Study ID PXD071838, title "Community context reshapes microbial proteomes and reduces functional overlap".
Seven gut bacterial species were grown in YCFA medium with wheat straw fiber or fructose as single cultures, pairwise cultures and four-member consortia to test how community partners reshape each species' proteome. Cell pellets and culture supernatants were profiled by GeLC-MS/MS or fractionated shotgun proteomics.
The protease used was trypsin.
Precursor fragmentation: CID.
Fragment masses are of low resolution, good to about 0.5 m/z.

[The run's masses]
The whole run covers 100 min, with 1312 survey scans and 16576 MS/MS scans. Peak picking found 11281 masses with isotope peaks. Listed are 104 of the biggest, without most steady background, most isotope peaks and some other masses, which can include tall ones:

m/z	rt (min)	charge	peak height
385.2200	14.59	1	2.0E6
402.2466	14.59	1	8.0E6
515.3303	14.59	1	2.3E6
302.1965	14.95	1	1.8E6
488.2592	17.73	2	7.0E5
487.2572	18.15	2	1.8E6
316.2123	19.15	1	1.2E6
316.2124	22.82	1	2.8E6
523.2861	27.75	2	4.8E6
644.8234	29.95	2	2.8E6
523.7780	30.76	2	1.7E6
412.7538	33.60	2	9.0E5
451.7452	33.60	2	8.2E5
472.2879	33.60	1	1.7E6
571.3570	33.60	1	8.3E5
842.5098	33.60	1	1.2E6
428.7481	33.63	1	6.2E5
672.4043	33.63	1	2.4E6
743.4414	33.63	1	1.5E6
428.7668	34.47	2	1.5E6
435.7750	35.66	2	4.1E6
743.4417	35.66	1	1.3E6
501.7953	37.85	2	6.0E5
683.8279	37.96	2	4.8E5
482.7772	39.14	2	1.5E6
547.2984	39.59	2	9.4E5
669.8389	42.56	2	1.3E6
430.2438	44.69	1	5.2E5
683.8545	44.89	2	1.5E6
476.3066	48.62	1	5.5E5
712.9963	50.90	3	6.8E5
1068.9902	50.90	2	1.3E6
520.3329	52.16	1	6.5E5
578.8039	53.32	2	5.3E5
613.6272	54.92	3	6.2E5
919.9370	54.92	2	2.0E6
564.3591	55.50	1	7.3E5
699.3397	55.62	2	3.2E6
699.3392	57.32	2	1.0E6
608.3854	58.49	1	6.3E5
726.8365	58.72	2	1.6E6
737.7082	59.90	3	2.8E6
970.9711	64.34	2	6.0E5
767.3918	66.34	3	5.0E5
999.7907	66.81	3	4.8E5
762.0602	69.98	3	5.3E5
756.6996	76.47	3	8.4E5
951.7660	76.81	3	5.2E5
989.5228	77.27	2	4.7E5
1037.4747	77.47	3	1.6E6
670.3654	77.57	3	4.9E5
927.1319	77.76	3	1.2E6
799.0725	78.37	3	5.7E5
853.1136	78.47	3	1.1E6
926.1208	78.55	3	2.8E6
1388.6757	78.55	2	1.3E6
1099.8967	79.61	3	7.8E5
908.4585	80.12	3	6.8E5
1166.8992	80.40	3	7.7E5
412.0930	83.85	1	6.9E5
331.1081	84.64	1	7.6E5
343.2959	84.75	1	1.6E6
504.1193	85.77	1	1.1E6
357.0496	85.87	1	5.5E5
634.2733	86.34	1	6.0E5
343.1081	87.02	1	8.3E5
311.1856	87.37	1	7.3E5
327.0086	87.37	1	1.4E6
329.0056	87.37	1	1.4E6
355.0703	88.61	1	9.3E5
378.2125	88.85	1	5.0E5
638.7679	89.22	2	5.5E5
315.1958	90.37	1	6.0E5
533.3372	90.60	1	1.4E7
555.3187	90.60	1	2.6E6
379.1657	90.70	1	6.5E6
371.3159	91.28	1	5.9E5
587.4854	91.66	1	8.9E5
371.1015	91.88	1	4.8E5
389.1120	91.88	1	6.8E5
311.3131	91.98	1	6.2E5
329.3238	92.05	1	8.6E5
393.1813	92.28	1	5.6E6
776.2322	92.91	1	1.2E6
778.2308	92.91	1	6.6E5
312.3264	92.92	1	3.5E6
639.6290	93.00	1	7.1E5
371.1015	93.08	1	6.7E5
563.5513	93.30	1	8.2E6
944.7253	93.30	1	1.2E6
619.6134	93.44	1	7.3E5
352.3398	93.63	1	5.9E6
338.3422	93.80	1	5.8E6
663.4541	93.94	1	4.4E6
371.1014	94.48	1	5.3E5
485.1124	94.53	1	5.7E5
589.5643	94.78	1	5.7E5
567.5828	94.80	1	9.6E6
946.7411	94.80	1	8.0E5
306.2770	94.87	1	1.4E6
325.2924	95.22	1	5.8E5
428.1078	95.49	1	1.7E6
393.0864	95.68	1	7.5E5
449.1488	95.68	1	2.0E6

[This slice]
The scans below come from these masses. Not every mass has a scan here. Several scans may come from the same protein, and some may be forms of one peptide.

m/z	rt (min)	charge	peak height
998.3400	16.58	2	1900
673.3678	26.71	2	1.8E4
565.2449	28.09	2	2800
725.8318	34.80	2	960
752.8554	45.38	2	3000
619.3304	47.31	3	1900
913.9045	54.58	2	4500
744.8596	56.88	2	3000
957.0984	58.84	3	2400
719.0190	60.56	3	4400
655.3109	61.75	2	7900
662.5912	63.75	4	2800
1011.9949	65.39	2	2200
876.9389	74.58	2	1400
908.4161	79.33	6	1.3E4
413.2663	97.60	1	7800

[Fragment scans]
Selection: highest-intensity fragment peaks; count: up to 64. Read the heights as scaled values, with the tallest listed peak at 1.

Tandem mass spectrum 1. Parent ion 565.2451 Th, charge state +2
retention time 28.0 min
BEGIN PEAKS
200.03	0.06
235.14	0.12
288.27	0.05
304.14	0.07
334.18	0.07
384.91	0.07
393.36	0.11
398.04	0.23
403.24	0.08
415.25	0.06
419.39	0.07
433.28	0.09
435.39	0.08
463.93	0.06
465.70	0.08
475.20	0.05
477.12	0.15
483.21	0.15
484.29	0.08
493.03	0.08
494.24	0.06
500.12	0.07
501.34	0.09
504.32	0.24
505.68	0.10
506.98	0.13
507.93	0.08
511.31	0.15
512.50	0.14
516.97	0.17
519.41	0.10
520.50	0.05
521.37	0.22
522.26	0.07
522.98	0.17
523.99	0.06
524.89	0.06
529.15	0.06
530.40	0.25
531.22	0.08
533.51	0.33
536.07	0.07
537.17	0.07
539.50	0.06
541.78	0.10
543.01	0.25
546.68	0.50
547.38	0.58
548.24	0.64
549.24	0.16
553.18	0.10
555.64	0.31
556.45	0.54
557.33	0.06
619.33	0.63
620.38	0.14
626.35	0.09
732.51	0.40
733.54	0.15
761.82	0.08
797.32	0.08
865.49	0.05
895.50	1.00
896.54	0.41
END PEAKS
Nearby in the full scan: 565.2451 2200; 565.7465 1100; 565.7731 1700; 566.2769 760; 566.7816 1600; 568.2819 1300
Shortlist:
  SM[+15.9949]YIDAEER: almost certain, 99%
Fragment annotation:
BEGIN PEAKS
200.03	0.06 = ?
235.14	0.12 = b2
288.27	0.05 = ?
304.14	0.07 = y2
334.18	0.07 = ?
384.91	0.07 = ?
393.36	0.11 = ?
398.04	0.23 = ?
403.24	0.08 = ?
415.25	0.06 = y3-H2O
419.39	0.07 = ?
433.28	0.09 = y3
435.39	0.08 = ?
463.93	0.06 = ?
465.70	0.08 = ?
475.20	0.05 = ?
477.12	0.15 = ?
483.21	0.15 = ?
484.29	0.08 = ?
493.03	0.08 = ?
494.24	0.06 = ?
500.12	0.07 = ?
501.34	0.09 = ?
504.32	0.24 = y4
505.68	0.10 = ?
506.98	0.13 = ?
507.93	0.08 = ?
511.31	0.15 = b4
512.50	0.14 = ?
516.97	0.17 = ?
519.41	0.10 = ?
520.50	0.05 = ?
521.37	0.22 = ?
522.26	0.07 = ?
522.98	0.17 = ?
523.99	0.06 = ?
524.89	0.06 = ?
529.15	0.06 = ?
530.40	0.25 = ?
531.22	0.08 = ?
533.51	0.33 = ?
536.07	0.07 = ?
537.17	0.07 = ?
539.50	0.06 = ?
541.78	0.10 = ?
543.01	0.25 = ?
546.68	0.50 = ?
547.38	0.58 = ?
548.24	0.64 = ?
549.24	0.16 = ?
553.18	0.10 = ?
555.64	0.31 = ?
556.45	0.54 = prec-H2O^2
557.33	0.06 = ?
619.33	0.63 = y5
620.38	0.14 = y5+i
626.35	0.09 = b5
732.51	0.40 = y6
733.54	0.15 = y6+i
761.82	0.08 = ?
797.32	0.08 = ?
865.49	0.05 = ?
895.50	1.00 = y7
896.54	0.41 = y7+i
END PEAKS

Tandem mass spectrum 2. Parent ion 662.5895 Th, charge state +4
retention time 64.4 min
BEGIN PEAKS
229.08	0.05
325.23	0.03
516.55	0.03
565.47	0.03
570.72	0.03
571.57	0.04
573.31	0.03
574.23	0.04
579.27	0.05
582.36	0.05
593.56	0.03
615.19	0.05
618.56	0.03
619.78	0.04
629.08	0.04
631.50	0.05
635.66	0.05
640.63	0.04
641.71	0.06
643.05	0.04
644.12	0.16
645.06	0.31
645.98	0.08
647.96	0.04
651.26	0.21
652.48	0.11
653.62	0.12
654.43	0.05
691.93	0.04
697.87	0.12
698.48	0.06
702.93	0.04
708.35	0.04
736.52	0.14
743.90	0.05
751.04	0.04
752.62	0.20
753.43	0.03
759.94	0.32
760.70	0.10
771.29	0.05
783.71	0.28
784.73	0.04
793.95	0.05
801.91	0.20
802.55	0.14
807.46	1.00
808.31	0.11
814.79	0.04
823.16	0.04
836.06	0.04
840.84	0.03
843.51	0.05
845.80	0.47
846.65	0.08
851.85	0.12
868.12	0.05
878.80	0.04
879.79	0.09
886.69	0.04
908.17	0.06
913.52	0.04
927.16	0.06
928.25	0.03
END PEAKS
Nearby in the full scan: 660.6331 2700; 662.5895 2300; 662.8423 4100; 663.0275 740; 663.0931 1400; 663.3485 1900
Shortlist:
  LDAAADEKVTFDQVIAVNDDKELK: more likely than not, 80%
Fragment annotation:
BEGIN PEAKS
229.08	0.05 = b2
325.23	0.03 = ?
516.55	0.03 = ?
565.47	0.03 = ?
570.72	0.03 = ?
571.57	0.04 = ?
573.31	0.03 = ?
574.23	0.04 = ?
579.27	0.05 = ?
582.36	0.05 = ?
593.56	0.03 = ?
615.19	0.05 = ?
618.56	0.03 = ?
619.78	0.04 = ?
629.08	0.04 = ?
631.50	0.05 = ?
635.66	0.05 = ?
640.63	0.04 = ?
641.71	0.06 = ?
643.05	0.04 = ?
644.12	0.16 = ?
645.06	0.31 = ?
645.98	0.08 = ?
647.96	0.04 = ?
651.26	0.21 = ?
652.48	0.11 = ?
653.62	0.12 = ?
654.43	0.05 = ?
691.93	0.04 = ?
697.87	0.12 = y18^3
698.48	0.06 = ?
702.93	0.04 = b13^2
708.35	0.04 = ?
736.52	0.14 = ?
743.90	0.05 = ?
751.04	0.04 = ?
752.62	0.20 = b14^2
753.43	0.03 = ?
759.94	0.32 = y20^3
760.70	0.10 = ?
771.29	0.05 = ?
783.71	0.28 = y21^3
784.73	0.04 = ?
793.95	0.05 = ?
801.91	0.20 = ?
802.55	0.14 = ?
807.46	1.00 = y22^3
808.31	0.11 = ?
814.79	0.04 = ?
823.16	0.04 = ?
836.06	0.04 = ?
840.84	0.03 = ?
843.51	0.05 = ?
845.80	0.47 = y23^3
846.65	0.08 = ?
851.85	0.12 = ?
868.12	0.05 = y15^2
878.80	0.04 = ?
879.79	0.09 = ?
886.69	0.04 = ?
908.17	0.06 = ?
913.52	0.04 = b9
927.16	0.06 = ?
928.25	0.03 = ?
END PEAKS

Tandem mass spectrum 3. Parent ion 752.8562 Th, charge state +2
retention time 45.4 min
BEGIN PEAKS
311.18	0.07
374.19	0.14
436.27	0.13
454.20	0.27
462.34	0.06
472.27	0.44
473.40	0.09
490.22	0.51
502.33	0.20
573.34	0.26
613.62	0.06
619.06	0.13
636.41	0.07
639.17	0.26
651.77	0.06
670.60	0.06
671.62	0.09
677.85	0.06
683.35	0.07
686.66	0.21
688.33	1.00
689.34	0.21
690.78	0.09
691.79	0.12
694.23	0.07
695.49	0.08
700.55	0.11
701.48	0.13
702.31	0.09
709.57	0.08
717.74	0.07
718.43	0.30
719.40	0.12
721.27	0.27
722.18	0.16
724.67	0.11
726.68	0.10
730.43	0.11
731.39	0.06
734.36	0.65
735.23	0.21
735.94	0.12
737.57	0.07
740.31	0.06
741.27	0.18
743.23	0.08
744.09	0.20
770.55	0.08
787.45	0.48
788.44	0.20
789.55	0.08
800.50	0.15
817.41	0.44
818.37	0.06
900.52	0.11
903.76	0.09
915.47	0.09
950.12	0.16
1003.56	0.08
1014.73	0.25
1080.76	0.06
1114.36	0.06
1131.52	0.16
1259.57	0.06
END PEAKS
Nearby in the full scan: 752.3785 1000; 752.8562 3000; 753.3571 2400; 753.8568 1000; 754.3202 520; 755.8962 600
Shortlist:
  DIDM[+15.9949]NLVDAQQAR: almost certain, 99%
Fragment annotation:
BEGIN PEAKS
311.18	0.07 = ?
374.19	0.14 = y3
436.27	0.13 = ?
454.20	0.27 = ?
462.34	0.06 = ?
472.27	0.44 = ?
473.40	0.09 = ?
490.22	0.51 = ?
502.33	0.20 = y4
573.34	0.26 = y5
613.62	0.06 = ?
619.06	0.13 = ?
636.41	0.07 = ?
639.17	0.26 = ?
651.77	0.06 = ?
670.60	0.06 = ?
671.62	0.09 = ?
677.85	0.06 = ?
683.35	0.07 = ?
686.66	0.21 = ?
688.33	1.00 = y6
689.34	0.21 = y6+i
690.78	0.09 = ?
691.79	0.12 = ?
694.23	0.07 = ?
695.49	0.08 = y12^2
700.55	0.11 = ?
701.48	0.13 = ?
702.31	0.09 = ?
709.57	0.08 = ?
717.74	0.07 = ?
718.43	0.30 = b6
719.40	0.12 = b6+i
721.27	0.27 = ?
722.18	0.16 = ?
724.67	0.11 = ?
726.68	0.10 = ?
730.43	0.11 = ?
731.39	0.06 = ?
734.36	0.65 = ?
735.23	0.21 = ?
735.94	0.12 = ?
737.57	0.07 = ?
740.31	0.06 = ?
741.27	0.18 = ?
743.23	0.08 = ?
744.09	0.20 = prec-H2O^2
770.55	0.08 = y7-NH3
787.45	0.48 = y7
788.44	0.20 = y7+i
789.55	0.08 = ?
800.50	0.15 = ?
817.41	0.44 = b7
818.37	0.06 = b7+i
900.52	0.11 = y8
903.76	0.09 = ?
915.47	0.09 = b8-NH3
950.12	0.16 = ?
1003.56	0.08 = b9
1014.73	0.25 = ?
1080.76	0.06 = ?
1114.36	0.06 = b10-NH3
1131.52	0.16 = b10
1259.57	0.06 = ?
END PEAKS

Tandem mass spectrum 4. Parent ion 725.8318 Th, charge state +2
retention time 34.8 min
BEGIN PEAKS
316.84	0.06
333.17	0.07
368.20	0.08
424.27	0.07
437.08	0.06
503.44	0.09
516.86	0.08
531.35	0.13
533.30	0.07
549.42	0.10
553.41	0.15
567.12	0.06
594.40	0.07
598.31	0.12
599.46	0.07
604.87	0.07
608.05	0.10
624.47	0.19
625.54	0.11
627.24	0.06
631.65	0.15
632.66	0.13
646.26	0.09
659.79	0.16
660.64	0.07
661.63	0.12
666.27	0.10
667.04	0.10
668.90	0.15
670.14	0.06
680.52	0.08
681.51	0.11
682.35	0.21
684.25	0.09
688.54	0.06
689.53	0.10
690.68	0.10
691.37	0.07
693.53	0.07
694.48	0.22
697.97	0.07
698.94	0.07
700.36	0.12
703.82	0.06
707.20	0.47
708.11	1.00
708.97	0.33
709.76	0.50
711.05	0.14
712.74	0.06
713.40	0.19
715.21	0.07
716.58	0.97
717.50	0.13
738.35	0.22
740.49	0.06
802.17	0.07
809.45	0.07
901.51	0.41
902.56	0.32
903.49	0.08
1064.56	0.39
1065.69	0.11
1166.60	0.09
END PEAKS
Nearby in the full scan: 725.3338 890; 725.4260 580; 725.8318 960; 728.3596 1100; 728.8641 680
Shortlist:
  IGGGTYYNAENYK selected as M+1: highly likely, 90%
Fragment annotation:
BEGIN PEAKS
316.84	0.06 = ?
333.17	0.07 = ?
368.20	0.08 = b5-H2O
424.27	0.07 = y3
437.08	0.06 = ?
503.44	0.09 = ?
516.86	0.08 = ?
531.35	0.13 = b6-H2O
533.30	0.07 = ?
549.42	0.10 = b6
553.41	0.15 = y4
567.12	0.06 = ?
594.40	0.07 = ?
598.31	0.12 = ?
599.46	0.07 = ?
604.87	0.07 = ?
608.05	0.10 = ?
624.47	0.19 = y5
625.54	0.11 = ?
627.24	0.06 = ?
631.65	0.15 = ?
632.66	0.13 = ?
646.26	0.09 = ?
659.79	0.16 = ?
660.64	0.07 = ?
661.63	0.12 = ?
666.27	0.10 = ?
667.04	0.10 = ?
668.90	0.15 = y12^2
670.14	0.06 = ?
680.52	0.08 = ?
681.51	0.11 = ?
682.35	0.21 = ?
684.25	0.09 = ?
688.54	0.06 = ?
689.53	0.10 = ?
690.68	0.10 = ?
691.37	0.07 = ?
693.53	0.07 = ?
694.48	0.22 = b7-H2O
697.97	0.07 = ?
698.94	0.07 = ?
700.36	0.12 = ?
703.82	0.06 = ?
707.20	0.47 = ?
708.11	1.00 = ?
708.97	0.33 = ?
709.76	0.50 = ?
711.05	0.14 = ?
712.74	0.06 = ?
713.40	0.19 = ?
715.21	0.07 = ?
716.58	0.97 = prec-H2O^2
717.50	0.13 = ?
738.35	0.22 = y6
740.49	0.06 = ?
802.17	0.07 = ?
809.45	0.07 = b8-NH3
901.51	0.41 = y7
902.56	0.32 = ?
903.49	0.08 = ?
1064.56	0.39 = y8
1065.69	0.11 = y8+i
1166.60	0.09 = ?
END PEAKS

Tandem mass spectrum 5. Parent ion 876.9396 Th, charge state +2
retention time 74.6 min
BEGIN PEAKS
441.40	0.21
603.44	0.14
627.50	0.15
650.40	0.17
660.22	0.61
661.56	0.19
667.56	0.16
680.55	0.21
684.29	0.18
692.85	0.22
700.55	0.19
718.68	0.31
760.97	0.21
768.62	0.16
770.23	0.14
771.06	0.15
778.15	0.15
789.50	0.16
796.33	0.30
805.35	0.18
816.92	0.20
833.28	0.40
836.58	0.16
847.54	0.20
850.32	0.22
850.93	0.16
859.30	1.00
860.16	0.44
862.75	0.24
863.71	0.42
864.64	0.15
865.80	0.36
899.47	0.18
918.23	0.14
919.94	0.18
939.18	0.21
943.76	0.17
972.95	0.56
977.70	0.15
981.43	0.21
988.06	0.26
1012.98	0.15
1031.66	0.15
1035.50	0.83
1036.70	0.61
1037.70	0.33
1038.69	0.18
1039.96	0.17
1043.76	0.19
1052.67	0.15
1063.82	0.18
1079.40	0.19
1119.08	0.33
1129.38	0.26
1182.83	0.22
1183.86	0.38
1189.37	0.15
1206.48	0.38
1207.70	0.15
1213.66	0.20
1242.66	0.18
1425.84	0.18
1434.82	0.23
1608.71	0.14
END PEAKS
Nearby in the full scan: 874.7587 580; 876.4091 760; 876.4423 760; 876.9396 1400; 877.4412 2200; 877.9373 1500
Shortlist:
  TIIENFYPDLDDAVK: highly likely, 90%
Fragment annotation:
BEGIN PEAKS
441.40	0.21 = ?
603.44	0.14 = ?
627.50	0.15 = ?
650.40	0.17 = ?
660.22	0.61 = y6
661.56	0.19 = ?
667.56	0.16 = ?
680.55	0.21 = ?
684.29	0.18 = ?
692.85	0.22 = ?
700.55	0.19 = b6-H2O
718.68	0.31 = b6
760.97	0.21 = ?
768.62	0.16 = ?
770.23	0.14 = ?
771.06	0.15 = ?
778.15	0.15 = ?
789.50	0.16 = ?
796.33	0.30 = ?
805.35	0.18 = ?
816.92	0.20 = ?
833.28	0.40 = ?
836.58	0.16 = ?
847.54	0.20 = ?
850.32	0.22 = ?
850.93	0.16 = ?
859.30	1.00 = ?
860.16	0.44 = ?
862.75	0.24 = ?
863.71	0.42 = ?
864.64	0.15 = ?
865.80	0.36 = ?
899.47	0.18 = ?
918.23	0.14 = ?
919.94	0.18 = ?
939.18	0.21 = ?
943.76	0.17 = ?
972.95	0.56 = ?
977.70	0.15 = ?
981.43	0.21 = ?
988.06	0.26 = ?
1012.98	0.15 = ?
1031.66	0.15 = ?
1035.50	0.83 = y9
1036.70	0.61 = y9+i
1037.70	0.33 = ?
1038.69	0.18 = ?
1039.96	0.17 = ?
1043.76	0.19 = ?
1052.67	0.15 = ?
1063.82	0.18 = ?
1079.40	0.19 = ?
1119.08	0.33 = ?
1129.38	0.26 = ?
1182.83	0.22 = ?
1183.86	0.38 = ?
1189.37	0.15 = ?
1206.48	0.38 = b10
1207.70	0.15 = ?
1213.66	0.20 = ?
1242.66	0.18 = ?
1425.84	0.18 = y12
1434.82	0.23 = ?
1608.71	0.14 = ?
END PEAKS

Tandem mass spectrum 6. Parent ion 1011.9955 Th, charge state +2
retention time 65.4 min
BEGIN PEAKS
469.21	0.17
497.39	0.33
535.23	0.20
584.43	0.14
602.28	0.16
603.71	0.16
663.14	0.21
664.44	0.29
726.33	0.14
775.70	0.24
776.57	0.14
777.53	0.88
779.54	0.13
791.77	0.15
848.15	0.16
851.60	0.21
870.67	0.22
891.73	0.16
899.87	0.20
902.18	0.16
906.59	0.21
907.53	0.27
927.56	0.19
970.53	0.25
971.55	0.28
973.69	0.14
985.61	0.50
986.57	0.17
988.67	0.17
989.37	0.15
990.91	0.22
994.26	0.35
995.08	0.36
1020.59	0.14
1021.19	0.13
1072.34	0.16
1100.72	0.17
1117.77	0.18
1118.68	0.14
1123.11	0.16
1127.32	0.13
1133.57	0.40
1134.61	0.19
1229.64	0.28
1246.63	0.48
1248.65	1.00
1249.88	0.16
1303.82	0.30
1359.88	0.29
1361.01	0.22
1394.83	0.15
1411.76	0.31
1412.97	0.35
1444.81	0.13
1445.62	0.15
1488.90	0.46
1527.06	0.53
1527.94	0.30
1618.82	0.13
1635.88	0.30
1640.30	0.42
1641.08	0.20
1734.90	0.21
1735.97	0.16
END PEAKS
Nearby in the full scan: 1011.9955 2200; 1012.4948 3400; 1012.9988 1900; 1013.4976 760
Shortlist:
  ANVVIDYDNLELEM[+15.9949]VGGR: almost certain, 99%
Fragment annotation:
BEGIN PEAKS
469.21	0.17 = ?
497.39	0.33 = b5
535.23	0.20 = y5
584.43	0.14 = a6
602.28	0.16 = ?
603.71	0.16 = ?
663.14	0.21 = ?
664.44	0.29 = y6
726.33	0.14 = ?
775.70	0.24 = b7
776.57	0.14 = b7+i
777.53	0.88 = y7
779.54	0.13 = ?
791.77	0.15 = ?
848.15	0.16 = ?
851.60	0.21 = ?
870.67	0.22 = ?
891.73	0.16 = ?
899.87	0.20 = ?
902.18	0.16 = ?
906.59	0.21 = y8
907.53	0.27 = ?
927.56	0.19 = ?
970.53	0.25 = ?
971.55	0.28 = ?
973.69	0.14 = ?
985.61	0.50 = ?
986.57	0.17 = ?
988.67	0.17 = ?
989.37	0.15 = ?
990.91	0.22 = ?
994.26	0.35 = ?
995.08	0.36 = ?
1020.59	0.14 = ?
1021.19	0.13 = ?
1072.34	0.16 = ?
1100.72	0.17 = b10-NH3
1117.77	0.18 = b10
1118.68	0.14 = b10+i
1123.11	0.16 = ?
1127.32	0.13 = ?
1133.57	0.40 = y10
1134.61	0.19 = y10+i
1229.64	0.28 = b11-NH3
1246.63	0.48 = b11
1248.65	1.00 = y11
1249.88	0.16 = ?
1303.82	0.30 = ?
1359.88	0.29 = b12
1361.01	0.22 = b12+i
1394.83	0.15 = y12-NH3
1411.76	0.31 = y12
1412.97	0.35 = ?
1444.81	0.13 = ?
1445.62	0.15 = ?
1488.90	0.46 = b13
1527.06	0.53 = y13
1527.94	0.30 = y13+i
1618.82	0.13 = b14-NH3
1635.88	0.30 = b14
1640.30	0.42 = ?
1641.08	0.20 = ?
1734.90	0.21 = b15
1735.97	0.16 = b15+i
END PEAKS

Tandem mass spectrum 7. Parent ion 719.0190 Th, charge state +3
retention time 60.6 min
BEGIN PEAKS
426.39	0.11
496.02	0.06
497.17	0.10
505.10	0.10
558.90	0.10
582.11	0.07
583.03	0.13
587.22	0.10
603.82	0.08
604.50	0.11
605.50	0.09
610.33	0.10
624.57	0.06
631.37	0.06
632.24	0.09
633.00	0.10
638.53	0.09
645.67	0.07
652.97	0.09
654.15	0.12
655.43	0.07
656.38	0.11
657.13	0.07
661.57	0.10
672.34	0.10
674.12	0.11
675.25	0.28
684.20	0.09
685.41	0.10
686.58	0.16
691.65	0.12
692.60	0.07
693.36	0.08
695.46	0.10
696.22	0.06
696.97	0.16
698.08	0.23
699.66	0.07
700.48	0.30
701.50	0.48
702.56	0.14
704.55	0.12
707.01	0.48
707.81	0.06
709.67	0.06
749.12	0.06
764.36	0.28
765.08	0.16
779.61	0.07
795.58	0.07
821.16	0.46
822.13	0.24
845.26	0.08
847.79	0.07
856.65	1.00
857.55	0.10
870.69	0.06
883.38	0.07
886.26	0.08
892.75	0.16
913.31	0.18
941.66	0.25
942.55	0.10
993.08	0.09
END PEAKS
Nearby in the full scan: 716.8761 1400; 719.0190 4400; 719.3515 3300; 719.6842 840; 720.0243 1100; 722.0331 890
Shortlist: unidentified

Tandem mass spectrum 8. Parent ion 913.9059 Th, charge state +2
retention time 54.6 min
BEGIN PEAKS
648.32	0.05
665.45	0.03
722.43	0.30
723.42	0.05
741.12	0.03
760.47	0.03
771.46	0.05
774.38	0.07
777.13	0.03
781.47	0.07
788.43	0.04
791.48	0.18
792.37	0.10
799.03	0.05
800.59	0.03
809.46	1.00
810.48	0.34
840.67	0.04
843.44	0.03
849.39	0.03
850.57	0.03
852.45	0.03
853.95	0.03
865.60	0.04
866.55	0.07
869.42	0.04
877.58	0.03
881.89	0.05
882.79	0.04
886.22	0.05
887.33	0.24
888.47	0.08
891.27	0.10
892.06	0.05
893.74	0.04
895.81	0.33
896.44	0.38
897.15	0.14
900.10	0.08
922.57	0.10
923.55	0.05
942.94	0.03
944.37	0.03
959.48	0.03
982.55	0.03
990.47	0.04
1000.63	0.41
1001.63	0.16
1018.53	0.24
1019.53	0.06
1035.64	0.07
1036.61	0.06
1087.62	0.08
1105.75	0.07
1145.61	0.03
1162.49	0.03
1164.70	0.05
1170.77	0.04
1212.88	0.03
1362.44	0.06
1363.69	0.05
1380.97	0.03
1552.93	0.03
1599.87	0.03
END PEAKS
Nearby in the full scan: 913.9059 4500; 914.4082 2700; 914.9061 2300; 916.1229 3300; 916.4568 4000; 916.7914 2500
Shortlist: no peptide assigned

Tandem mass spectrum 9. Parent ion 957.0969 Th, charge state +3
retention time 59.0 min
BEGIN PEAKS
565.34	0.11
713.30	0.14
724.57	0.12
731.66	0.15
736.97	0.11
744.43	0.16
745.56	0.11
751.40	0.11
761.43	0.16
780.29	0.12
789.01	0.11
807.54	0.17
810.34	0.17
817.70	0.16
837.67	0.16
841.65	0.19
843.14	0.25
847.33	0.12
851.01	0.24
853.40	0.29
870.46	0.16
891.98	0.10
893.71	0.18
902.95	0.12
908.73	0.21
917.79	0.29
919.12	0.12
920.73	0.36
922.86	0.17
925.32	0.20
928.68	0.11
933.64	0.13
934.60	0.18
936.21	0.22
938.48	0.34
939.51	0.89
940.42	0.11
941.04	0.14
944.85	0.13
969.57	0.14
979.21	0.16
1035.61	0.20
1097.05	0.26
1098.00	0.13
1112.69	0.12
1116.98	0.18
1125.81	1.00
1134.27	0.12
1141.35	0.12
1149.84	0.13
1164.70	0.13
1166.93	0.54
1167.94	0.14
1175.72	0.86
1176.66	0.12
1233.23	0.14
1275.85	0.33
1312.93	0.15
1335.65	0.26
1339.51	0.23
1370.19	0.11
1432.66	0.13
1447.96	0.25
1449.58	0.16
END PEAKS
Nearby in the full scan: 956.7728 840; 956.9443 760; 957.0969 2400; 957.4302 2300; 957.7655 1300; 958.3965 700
Shortlist: unidentified

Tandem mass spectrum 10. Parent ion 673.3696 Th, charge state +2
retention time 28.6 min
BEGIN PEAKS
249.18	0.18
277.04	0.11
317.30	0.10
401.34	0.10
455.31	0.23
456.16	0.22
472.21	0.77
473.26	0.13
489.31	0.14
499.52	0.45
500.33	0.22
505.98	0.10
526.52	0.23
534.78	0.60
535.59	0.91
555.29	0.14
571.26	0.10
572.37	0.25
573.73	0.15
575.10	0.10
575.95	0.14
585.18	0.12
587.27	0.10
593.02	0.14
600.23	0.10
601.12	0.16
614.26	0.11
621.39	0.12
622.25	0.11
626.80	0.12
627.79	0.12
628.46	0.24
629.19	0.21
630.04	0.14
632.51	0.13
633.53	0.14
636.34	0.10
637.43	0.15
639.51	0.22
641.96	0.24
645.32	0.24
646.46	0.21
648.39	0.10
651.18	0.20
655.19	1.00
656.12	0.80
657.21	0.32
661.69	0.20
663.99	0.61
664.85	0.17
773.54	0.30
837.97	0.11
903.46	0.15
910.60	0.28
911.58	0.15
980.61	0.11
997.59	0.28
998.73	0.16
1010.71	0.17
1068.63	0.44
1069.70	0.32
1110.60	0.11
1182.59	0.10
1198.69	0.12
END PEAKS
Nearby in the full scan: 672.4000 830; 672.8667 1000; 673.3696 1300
Shortlist: no confident match

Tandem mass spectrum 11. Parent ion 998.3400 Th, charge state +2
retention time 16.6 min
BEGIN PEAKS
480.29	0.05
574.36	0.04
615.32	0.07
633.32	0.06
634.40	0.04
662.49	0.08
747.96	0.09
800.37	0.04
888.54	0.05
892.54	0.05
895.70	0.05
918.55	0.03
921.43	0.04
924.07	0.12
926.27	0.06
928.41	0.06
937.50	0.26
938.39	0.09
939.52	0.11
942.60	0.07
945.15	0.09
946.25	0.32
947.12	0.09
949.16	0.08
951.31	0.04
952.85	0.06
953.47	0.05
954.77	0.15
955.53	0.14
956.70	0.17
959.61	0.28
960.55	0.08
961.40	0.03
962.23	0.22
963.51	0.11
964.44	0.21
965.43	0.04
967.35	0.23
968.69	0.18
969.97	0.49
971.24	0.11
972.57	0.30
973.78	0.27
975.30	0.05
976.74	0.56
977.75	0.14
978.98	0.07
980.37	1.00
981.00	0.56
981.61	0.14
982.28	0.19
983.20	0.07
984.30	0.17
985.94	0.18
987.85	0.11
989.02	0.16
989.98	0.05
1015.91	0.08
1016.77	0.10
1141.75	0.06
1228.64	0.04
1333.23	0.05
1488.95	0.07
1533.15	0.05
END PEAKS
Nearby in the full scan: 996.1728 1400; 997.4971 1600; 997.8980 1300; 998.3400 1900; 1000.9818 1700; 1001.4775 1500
Shortlist:
  AYDEYEEDVMDEDDEE: about even, 50%
Fragment annotation:
BEGIN PEAKS
480.29	0.05 = ?
574.36	0.04 = ?
615.32	0.07 = ?
633.32	0.06 = ?
634.40	0.04 = ?
662.49	0.08 = ?
747.96	0.09 = ?
800.37	0.04 = ?
888.54	0.05 = ?
892.54	0.05 = ?
895.70	0.05 = ?
918.55	0.03 = ?
921.43	0.04 = ?
924.07	0.12 = ?
926.27	0.06 = ?
928.41	0.06 = ?
937.50	0.26 = ?
938.39	0.09 = ?
939.52	0.11 = ?
942.60	0.07 = ?
945.15	0.09 = ?
946.25	0.32 = ?
947.12	0.09 = ?
949.16	0.08 = ?
951.31	0.04 = ?
952.85	0.06 = ?
953.47	0.05 = ?
954.77	0.15 = ?
955.53	0.14 = ?
956.70	0.17 = ?
959.61	0.28 = ?
960.55	0.08 = ?
961.40	0.03 = ?
962.23	0.22 = ?
963.51	0.11 = ?
964.44	0.21 = ?
965.43	0.04 = ?
967.35	0.23 = ?
968.69	0.18 = ?
969.97	0.49 = ?
971.24	0.11 = ?
972.57	0.30 = ?
973.78	0.27 = ?
975.30	0.05 = ?
976.74	0.56 = ?
977.75	0.14 = ?
978.98	0.07 = ?
980.37	1.00 = ?
981.00	0.56 = y8
981.61	0.14 = ?
982.28	0.19 = ?
983.20	0.07 = ?
984.30	0.17 = ?
985.94	0.18 = ?
987.85	0.11 = ?
989.02	0.16 = ?
989.98	0.05 = ?
1015.91	0.08 = ?
1016.77	0.10 = ?
1141.75	0.06 = ?
1228.64	0.04 = ?
1333.23	0.05 = ?
1488.95	0.07 = ?
1533.15	0.05 = ?
END PEAKS

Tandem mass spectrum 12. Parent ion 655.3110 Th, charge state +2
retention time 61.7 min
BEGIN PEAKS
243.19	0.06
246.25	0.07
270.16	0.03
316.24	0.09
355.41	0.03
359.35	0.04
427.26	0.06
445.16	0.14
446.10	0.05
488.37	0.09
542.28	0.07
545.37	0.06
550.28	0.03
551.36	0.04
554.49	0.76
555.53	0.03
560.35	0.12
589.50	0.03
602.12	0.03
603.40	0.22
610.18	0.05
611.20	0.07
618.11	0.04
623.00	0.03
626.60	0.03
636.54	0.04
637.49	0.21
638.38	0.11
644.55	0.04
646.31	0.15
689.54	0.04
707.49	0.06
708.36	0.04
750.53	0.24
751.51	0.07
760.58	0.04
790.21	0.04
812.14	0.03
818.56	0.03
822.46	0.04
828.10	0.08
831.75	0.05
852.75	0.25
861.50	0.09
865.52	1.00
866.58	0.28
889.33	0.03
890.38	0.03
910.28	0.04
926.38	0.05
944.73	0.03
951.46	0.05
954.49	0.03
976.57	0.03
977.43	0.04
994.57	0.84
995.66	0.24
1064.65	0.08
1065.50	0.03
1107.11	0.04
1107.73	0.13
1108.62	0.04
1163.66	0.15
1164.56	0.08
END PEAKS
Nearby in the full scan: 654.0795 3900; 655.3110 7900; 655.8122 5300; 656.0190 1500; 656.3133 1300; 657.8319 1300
Shortlist:
  SDIEDFDEIVK: almost certain, 99%
Fragment annotation:
BEGIN PEAKS
243.19	0.06 = ?
246.25	0.07 = y2
270.16	0.03 = ?
316.24	0.09 = b3
355.41	0.03 = ?
359.35	0.04 = y3
427.26	0.06 = b4-H2O
445.16	0.14 = b4
446.10	0.05 = b4+i
488.37	0.09 = y4
542.28	0.07 = b5-H2O
545.37	0.06 = ?
550.28	0.03 = ?
551.36	0.04 = ?
554.49	0.76 = y9^2
555.53	0.03 = ?
560.35	0.12 = b5
589.50	0.03 = ?
602.12	0.03 = ?
603.40	0.22 = y5
610.18	0.05 = ?
611.20	0.07 = ?
618.11	0.04 = ?
623.00	0.03 = ?
626.60	0.03 = ?
636.54	0.04 = ?
637.49	0.21 = ?
638.38	0.11 = ?
644.55	0.04 = ?
646.31	0.15 = prec-H2O^2
689.54	0.04 = ?
707.49	0.06 = b6
708.36	0.04 = ?
750.53	0.24 = y6
751.51	0.07 = y6+i
760.58	0.04 = ?
790.21	0.04 = ?
812.14	0.03 = ?
818.56	0.03 = ?
822.46	0.04 = b7
828.10	0.08 = ?
831.75	0.05 = ?
852.75	0.25 = ?
861.50	0.09 = ?
865.52	1.00 = y7
866.58	0.28 = y7+i
889.33	0.03 = ?
890.38	0.03 = ?
910.28	0.04 = ?
926.38	0.05 = ?
944.73	0.03 = ?
951.46	0.05 = b8
954.49	0.03 = ?
976.57	0.03 = y8-H2O
977.43	0.04 = y8-NH3
994.57	0.84 = y8
995.66	0.24 = y8+i
1064.65	0.08 = b9
1065.50	0.03 = b9+i
1107.11	0.04 = ?
1107.73	0.13 = y9
1108.62	0.04 = y9+i
1163.66	0.15 = b10
1164.56	0.08 = b10+i
END PEAKS

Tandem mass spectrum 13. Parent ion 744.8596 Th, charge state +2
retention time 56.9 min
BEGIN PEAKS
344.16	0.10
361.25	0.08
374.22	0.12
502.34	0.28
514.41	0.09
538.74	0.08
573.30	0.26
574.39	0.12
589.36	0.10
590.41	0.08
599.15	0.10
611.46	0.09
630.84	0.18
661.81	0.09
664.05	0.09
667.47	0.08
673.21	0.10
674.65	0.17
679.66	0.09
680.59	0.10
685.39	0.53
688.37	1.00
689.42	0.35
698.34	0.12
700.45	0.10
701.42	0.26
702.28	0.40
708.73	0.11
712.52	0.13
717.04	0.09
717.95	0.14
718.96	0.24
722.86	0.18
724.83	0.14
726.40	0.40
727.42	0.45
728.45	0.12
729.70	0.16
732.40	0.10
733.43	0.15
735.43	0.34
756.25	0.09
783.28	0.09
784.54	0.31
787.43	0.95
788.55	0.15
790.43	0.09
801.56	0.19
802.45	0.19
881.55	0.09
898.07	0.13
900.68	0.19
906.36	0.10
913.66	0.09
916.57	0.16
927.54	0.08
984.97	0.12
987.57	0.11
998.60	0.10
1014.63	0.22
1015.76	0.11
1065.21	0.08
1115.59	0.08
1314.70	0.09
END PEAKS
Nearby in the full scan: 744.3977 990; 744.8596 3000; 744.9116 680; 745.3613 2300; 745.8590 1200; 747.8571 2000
Relative to scan 3, this peptide measures about 15.99 Da lighter. The peaks in common include scan 3's y3, y4, y5, y6, y7 and y8. Moved by the same mass: scan 3's b6 to 702.28, b7 to 801.56, b9 to 987.57, b10 to 1115.59.
Shortlist:
  DIDMNLVDAQQAR: almost certain, 99%
Fragment annotation:
BEGIN PEAKS
344.16	0.10 = b3
361.25	0.08 = ?
374.22	0.12 = y3
502.34	0.28 = y4
514.41	0.09 = ?
538.74	0.08 = ?
573.30	0.26 = y5
574.39	0.12 = y5+i
589.36	0.10 = b5
590.41	0.08 = ?
599.15	0.10 = ?
611.46	0.09 = ?
630.84	0.18 = y11^2
661.81	0.09 = ?
664.05	0.09 = ?
667.47	0.08 = ?
673.21	0.10 = ?
674.65	0.17 = ?
679.66	0.09 = ?
680.59	0.10 = ?
685.39	0.53 = b6-NH3
688.37	1.00 = y6
689.42	0.35 = y6+i
698.34	0.12 = ?
700.45	0.10 = ?
701.42	0.26 = ?
702.28	0.40 = b6
708.73	0.11 = ?
712.52	0.13 = ?
717.04	0.09 = ?
717.95	0.14 = ?
718.96	0.24 = ?
722.86	0.18 = ?
724.83	0.14 = ?
726.40	0.40 = ?
727.42	0.45 = ?
728.45	0.12 = ?
729.70	0.16 = ?
732.40	0.10 = ?
733.43	0.15 = ?
735.43	0.34 = prec-H2O^2
756.25	0.09 = ?
783.28	0.09 = b7-H2O
784.54	0.31 = ?
787.43	0.95 = y7
788.55	0.15 = y7+i
790.43	0.09 = ?
801.56	0.19 = b7
802.45	0.19 = ?
881.55	0.09 = ?
898.07	0.13 = ?
900.68	0.19 = y8
906.36	0.10 = ?
913.66	0.09 = ?
916.57	0.16 = b8
927.54	0.08 = ?
984.97	0.12 = ?
987.57	0.11 = b9
998.60	0.10 = ?
1014.63	0.22 = y9
1015.76	0.11 = y9+i
1065.21	0.08 = ?
1115.59	0.08 = b10
1314.70	0.09 = b12
END PEAKS

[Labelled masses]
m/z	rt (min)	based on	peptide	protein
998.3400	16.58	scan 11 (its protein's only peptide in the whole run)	AYDEYEEDVMDEDDEE (uncertain)	Uncharacterized protein (A0A173TNY3), if the peptide is right (rests on one peptide)
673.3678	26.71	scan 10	not assigned	-
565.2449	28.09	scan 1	SM[+15.9949]YIDAEER	Exopolysaccharide biosynthesis polyprenyl glycosylphosphotransferase (A0A1M5XU86)
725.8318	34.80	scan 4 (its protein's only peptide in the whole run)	IGGGTYYNAENYK selected as M+1	Zinc-ribbon domain-containing protein (A0A1M6FY05) (rests on one peptide)
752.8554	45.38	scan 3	DIDM[+15.9949]NLVDAQQAR	topA
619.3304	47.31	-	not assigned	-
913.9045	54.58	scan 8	not assigned	-
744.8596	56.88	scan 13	DIDMNLVDAQQAR	topA
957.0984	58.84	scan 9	not assigned	-
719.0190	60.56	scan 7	not assigned	-
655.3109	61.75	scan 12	SDIEDFDEIVK	Exopolysaccharide biosynthesis polyprenyl glycosylphosphotransferase (A0A1M5XU86)
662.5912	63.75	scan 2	LDAAADEKVTFDQVIAVNDDKELK (uncertain)	rplU, if the peptide is right
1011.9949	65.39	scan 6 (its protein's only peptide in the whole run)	ANVVIDYDNLELEM[+15.9949]VGGR	Uncharacterized protein (A0A1M6E9P4) (rests on one peptide)
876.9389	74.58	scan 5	TIIENFYPDLDDAVK	topA
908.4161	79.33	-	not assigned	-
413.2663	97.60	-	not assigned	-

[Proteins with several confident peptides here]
- Scans 1 and 12: 2 peptides of Exopolysaccharide biosynthesis polyprenyl glycosylphosphotransferase (SAMN02745229_01315, A0A1M5XU86, Butyrivibrio fibrisolvens). These scans cover residues 330-338 and 427-437 of its 469 residues.
- Scans 3, 5 and 13: 2 peptides of DNA topoisomerase 1 (topA, A0A1M5YUR8, Butyrivibrio fibrisolvens). These scans cover residues 130-142 and 548-562 of its 695 residues.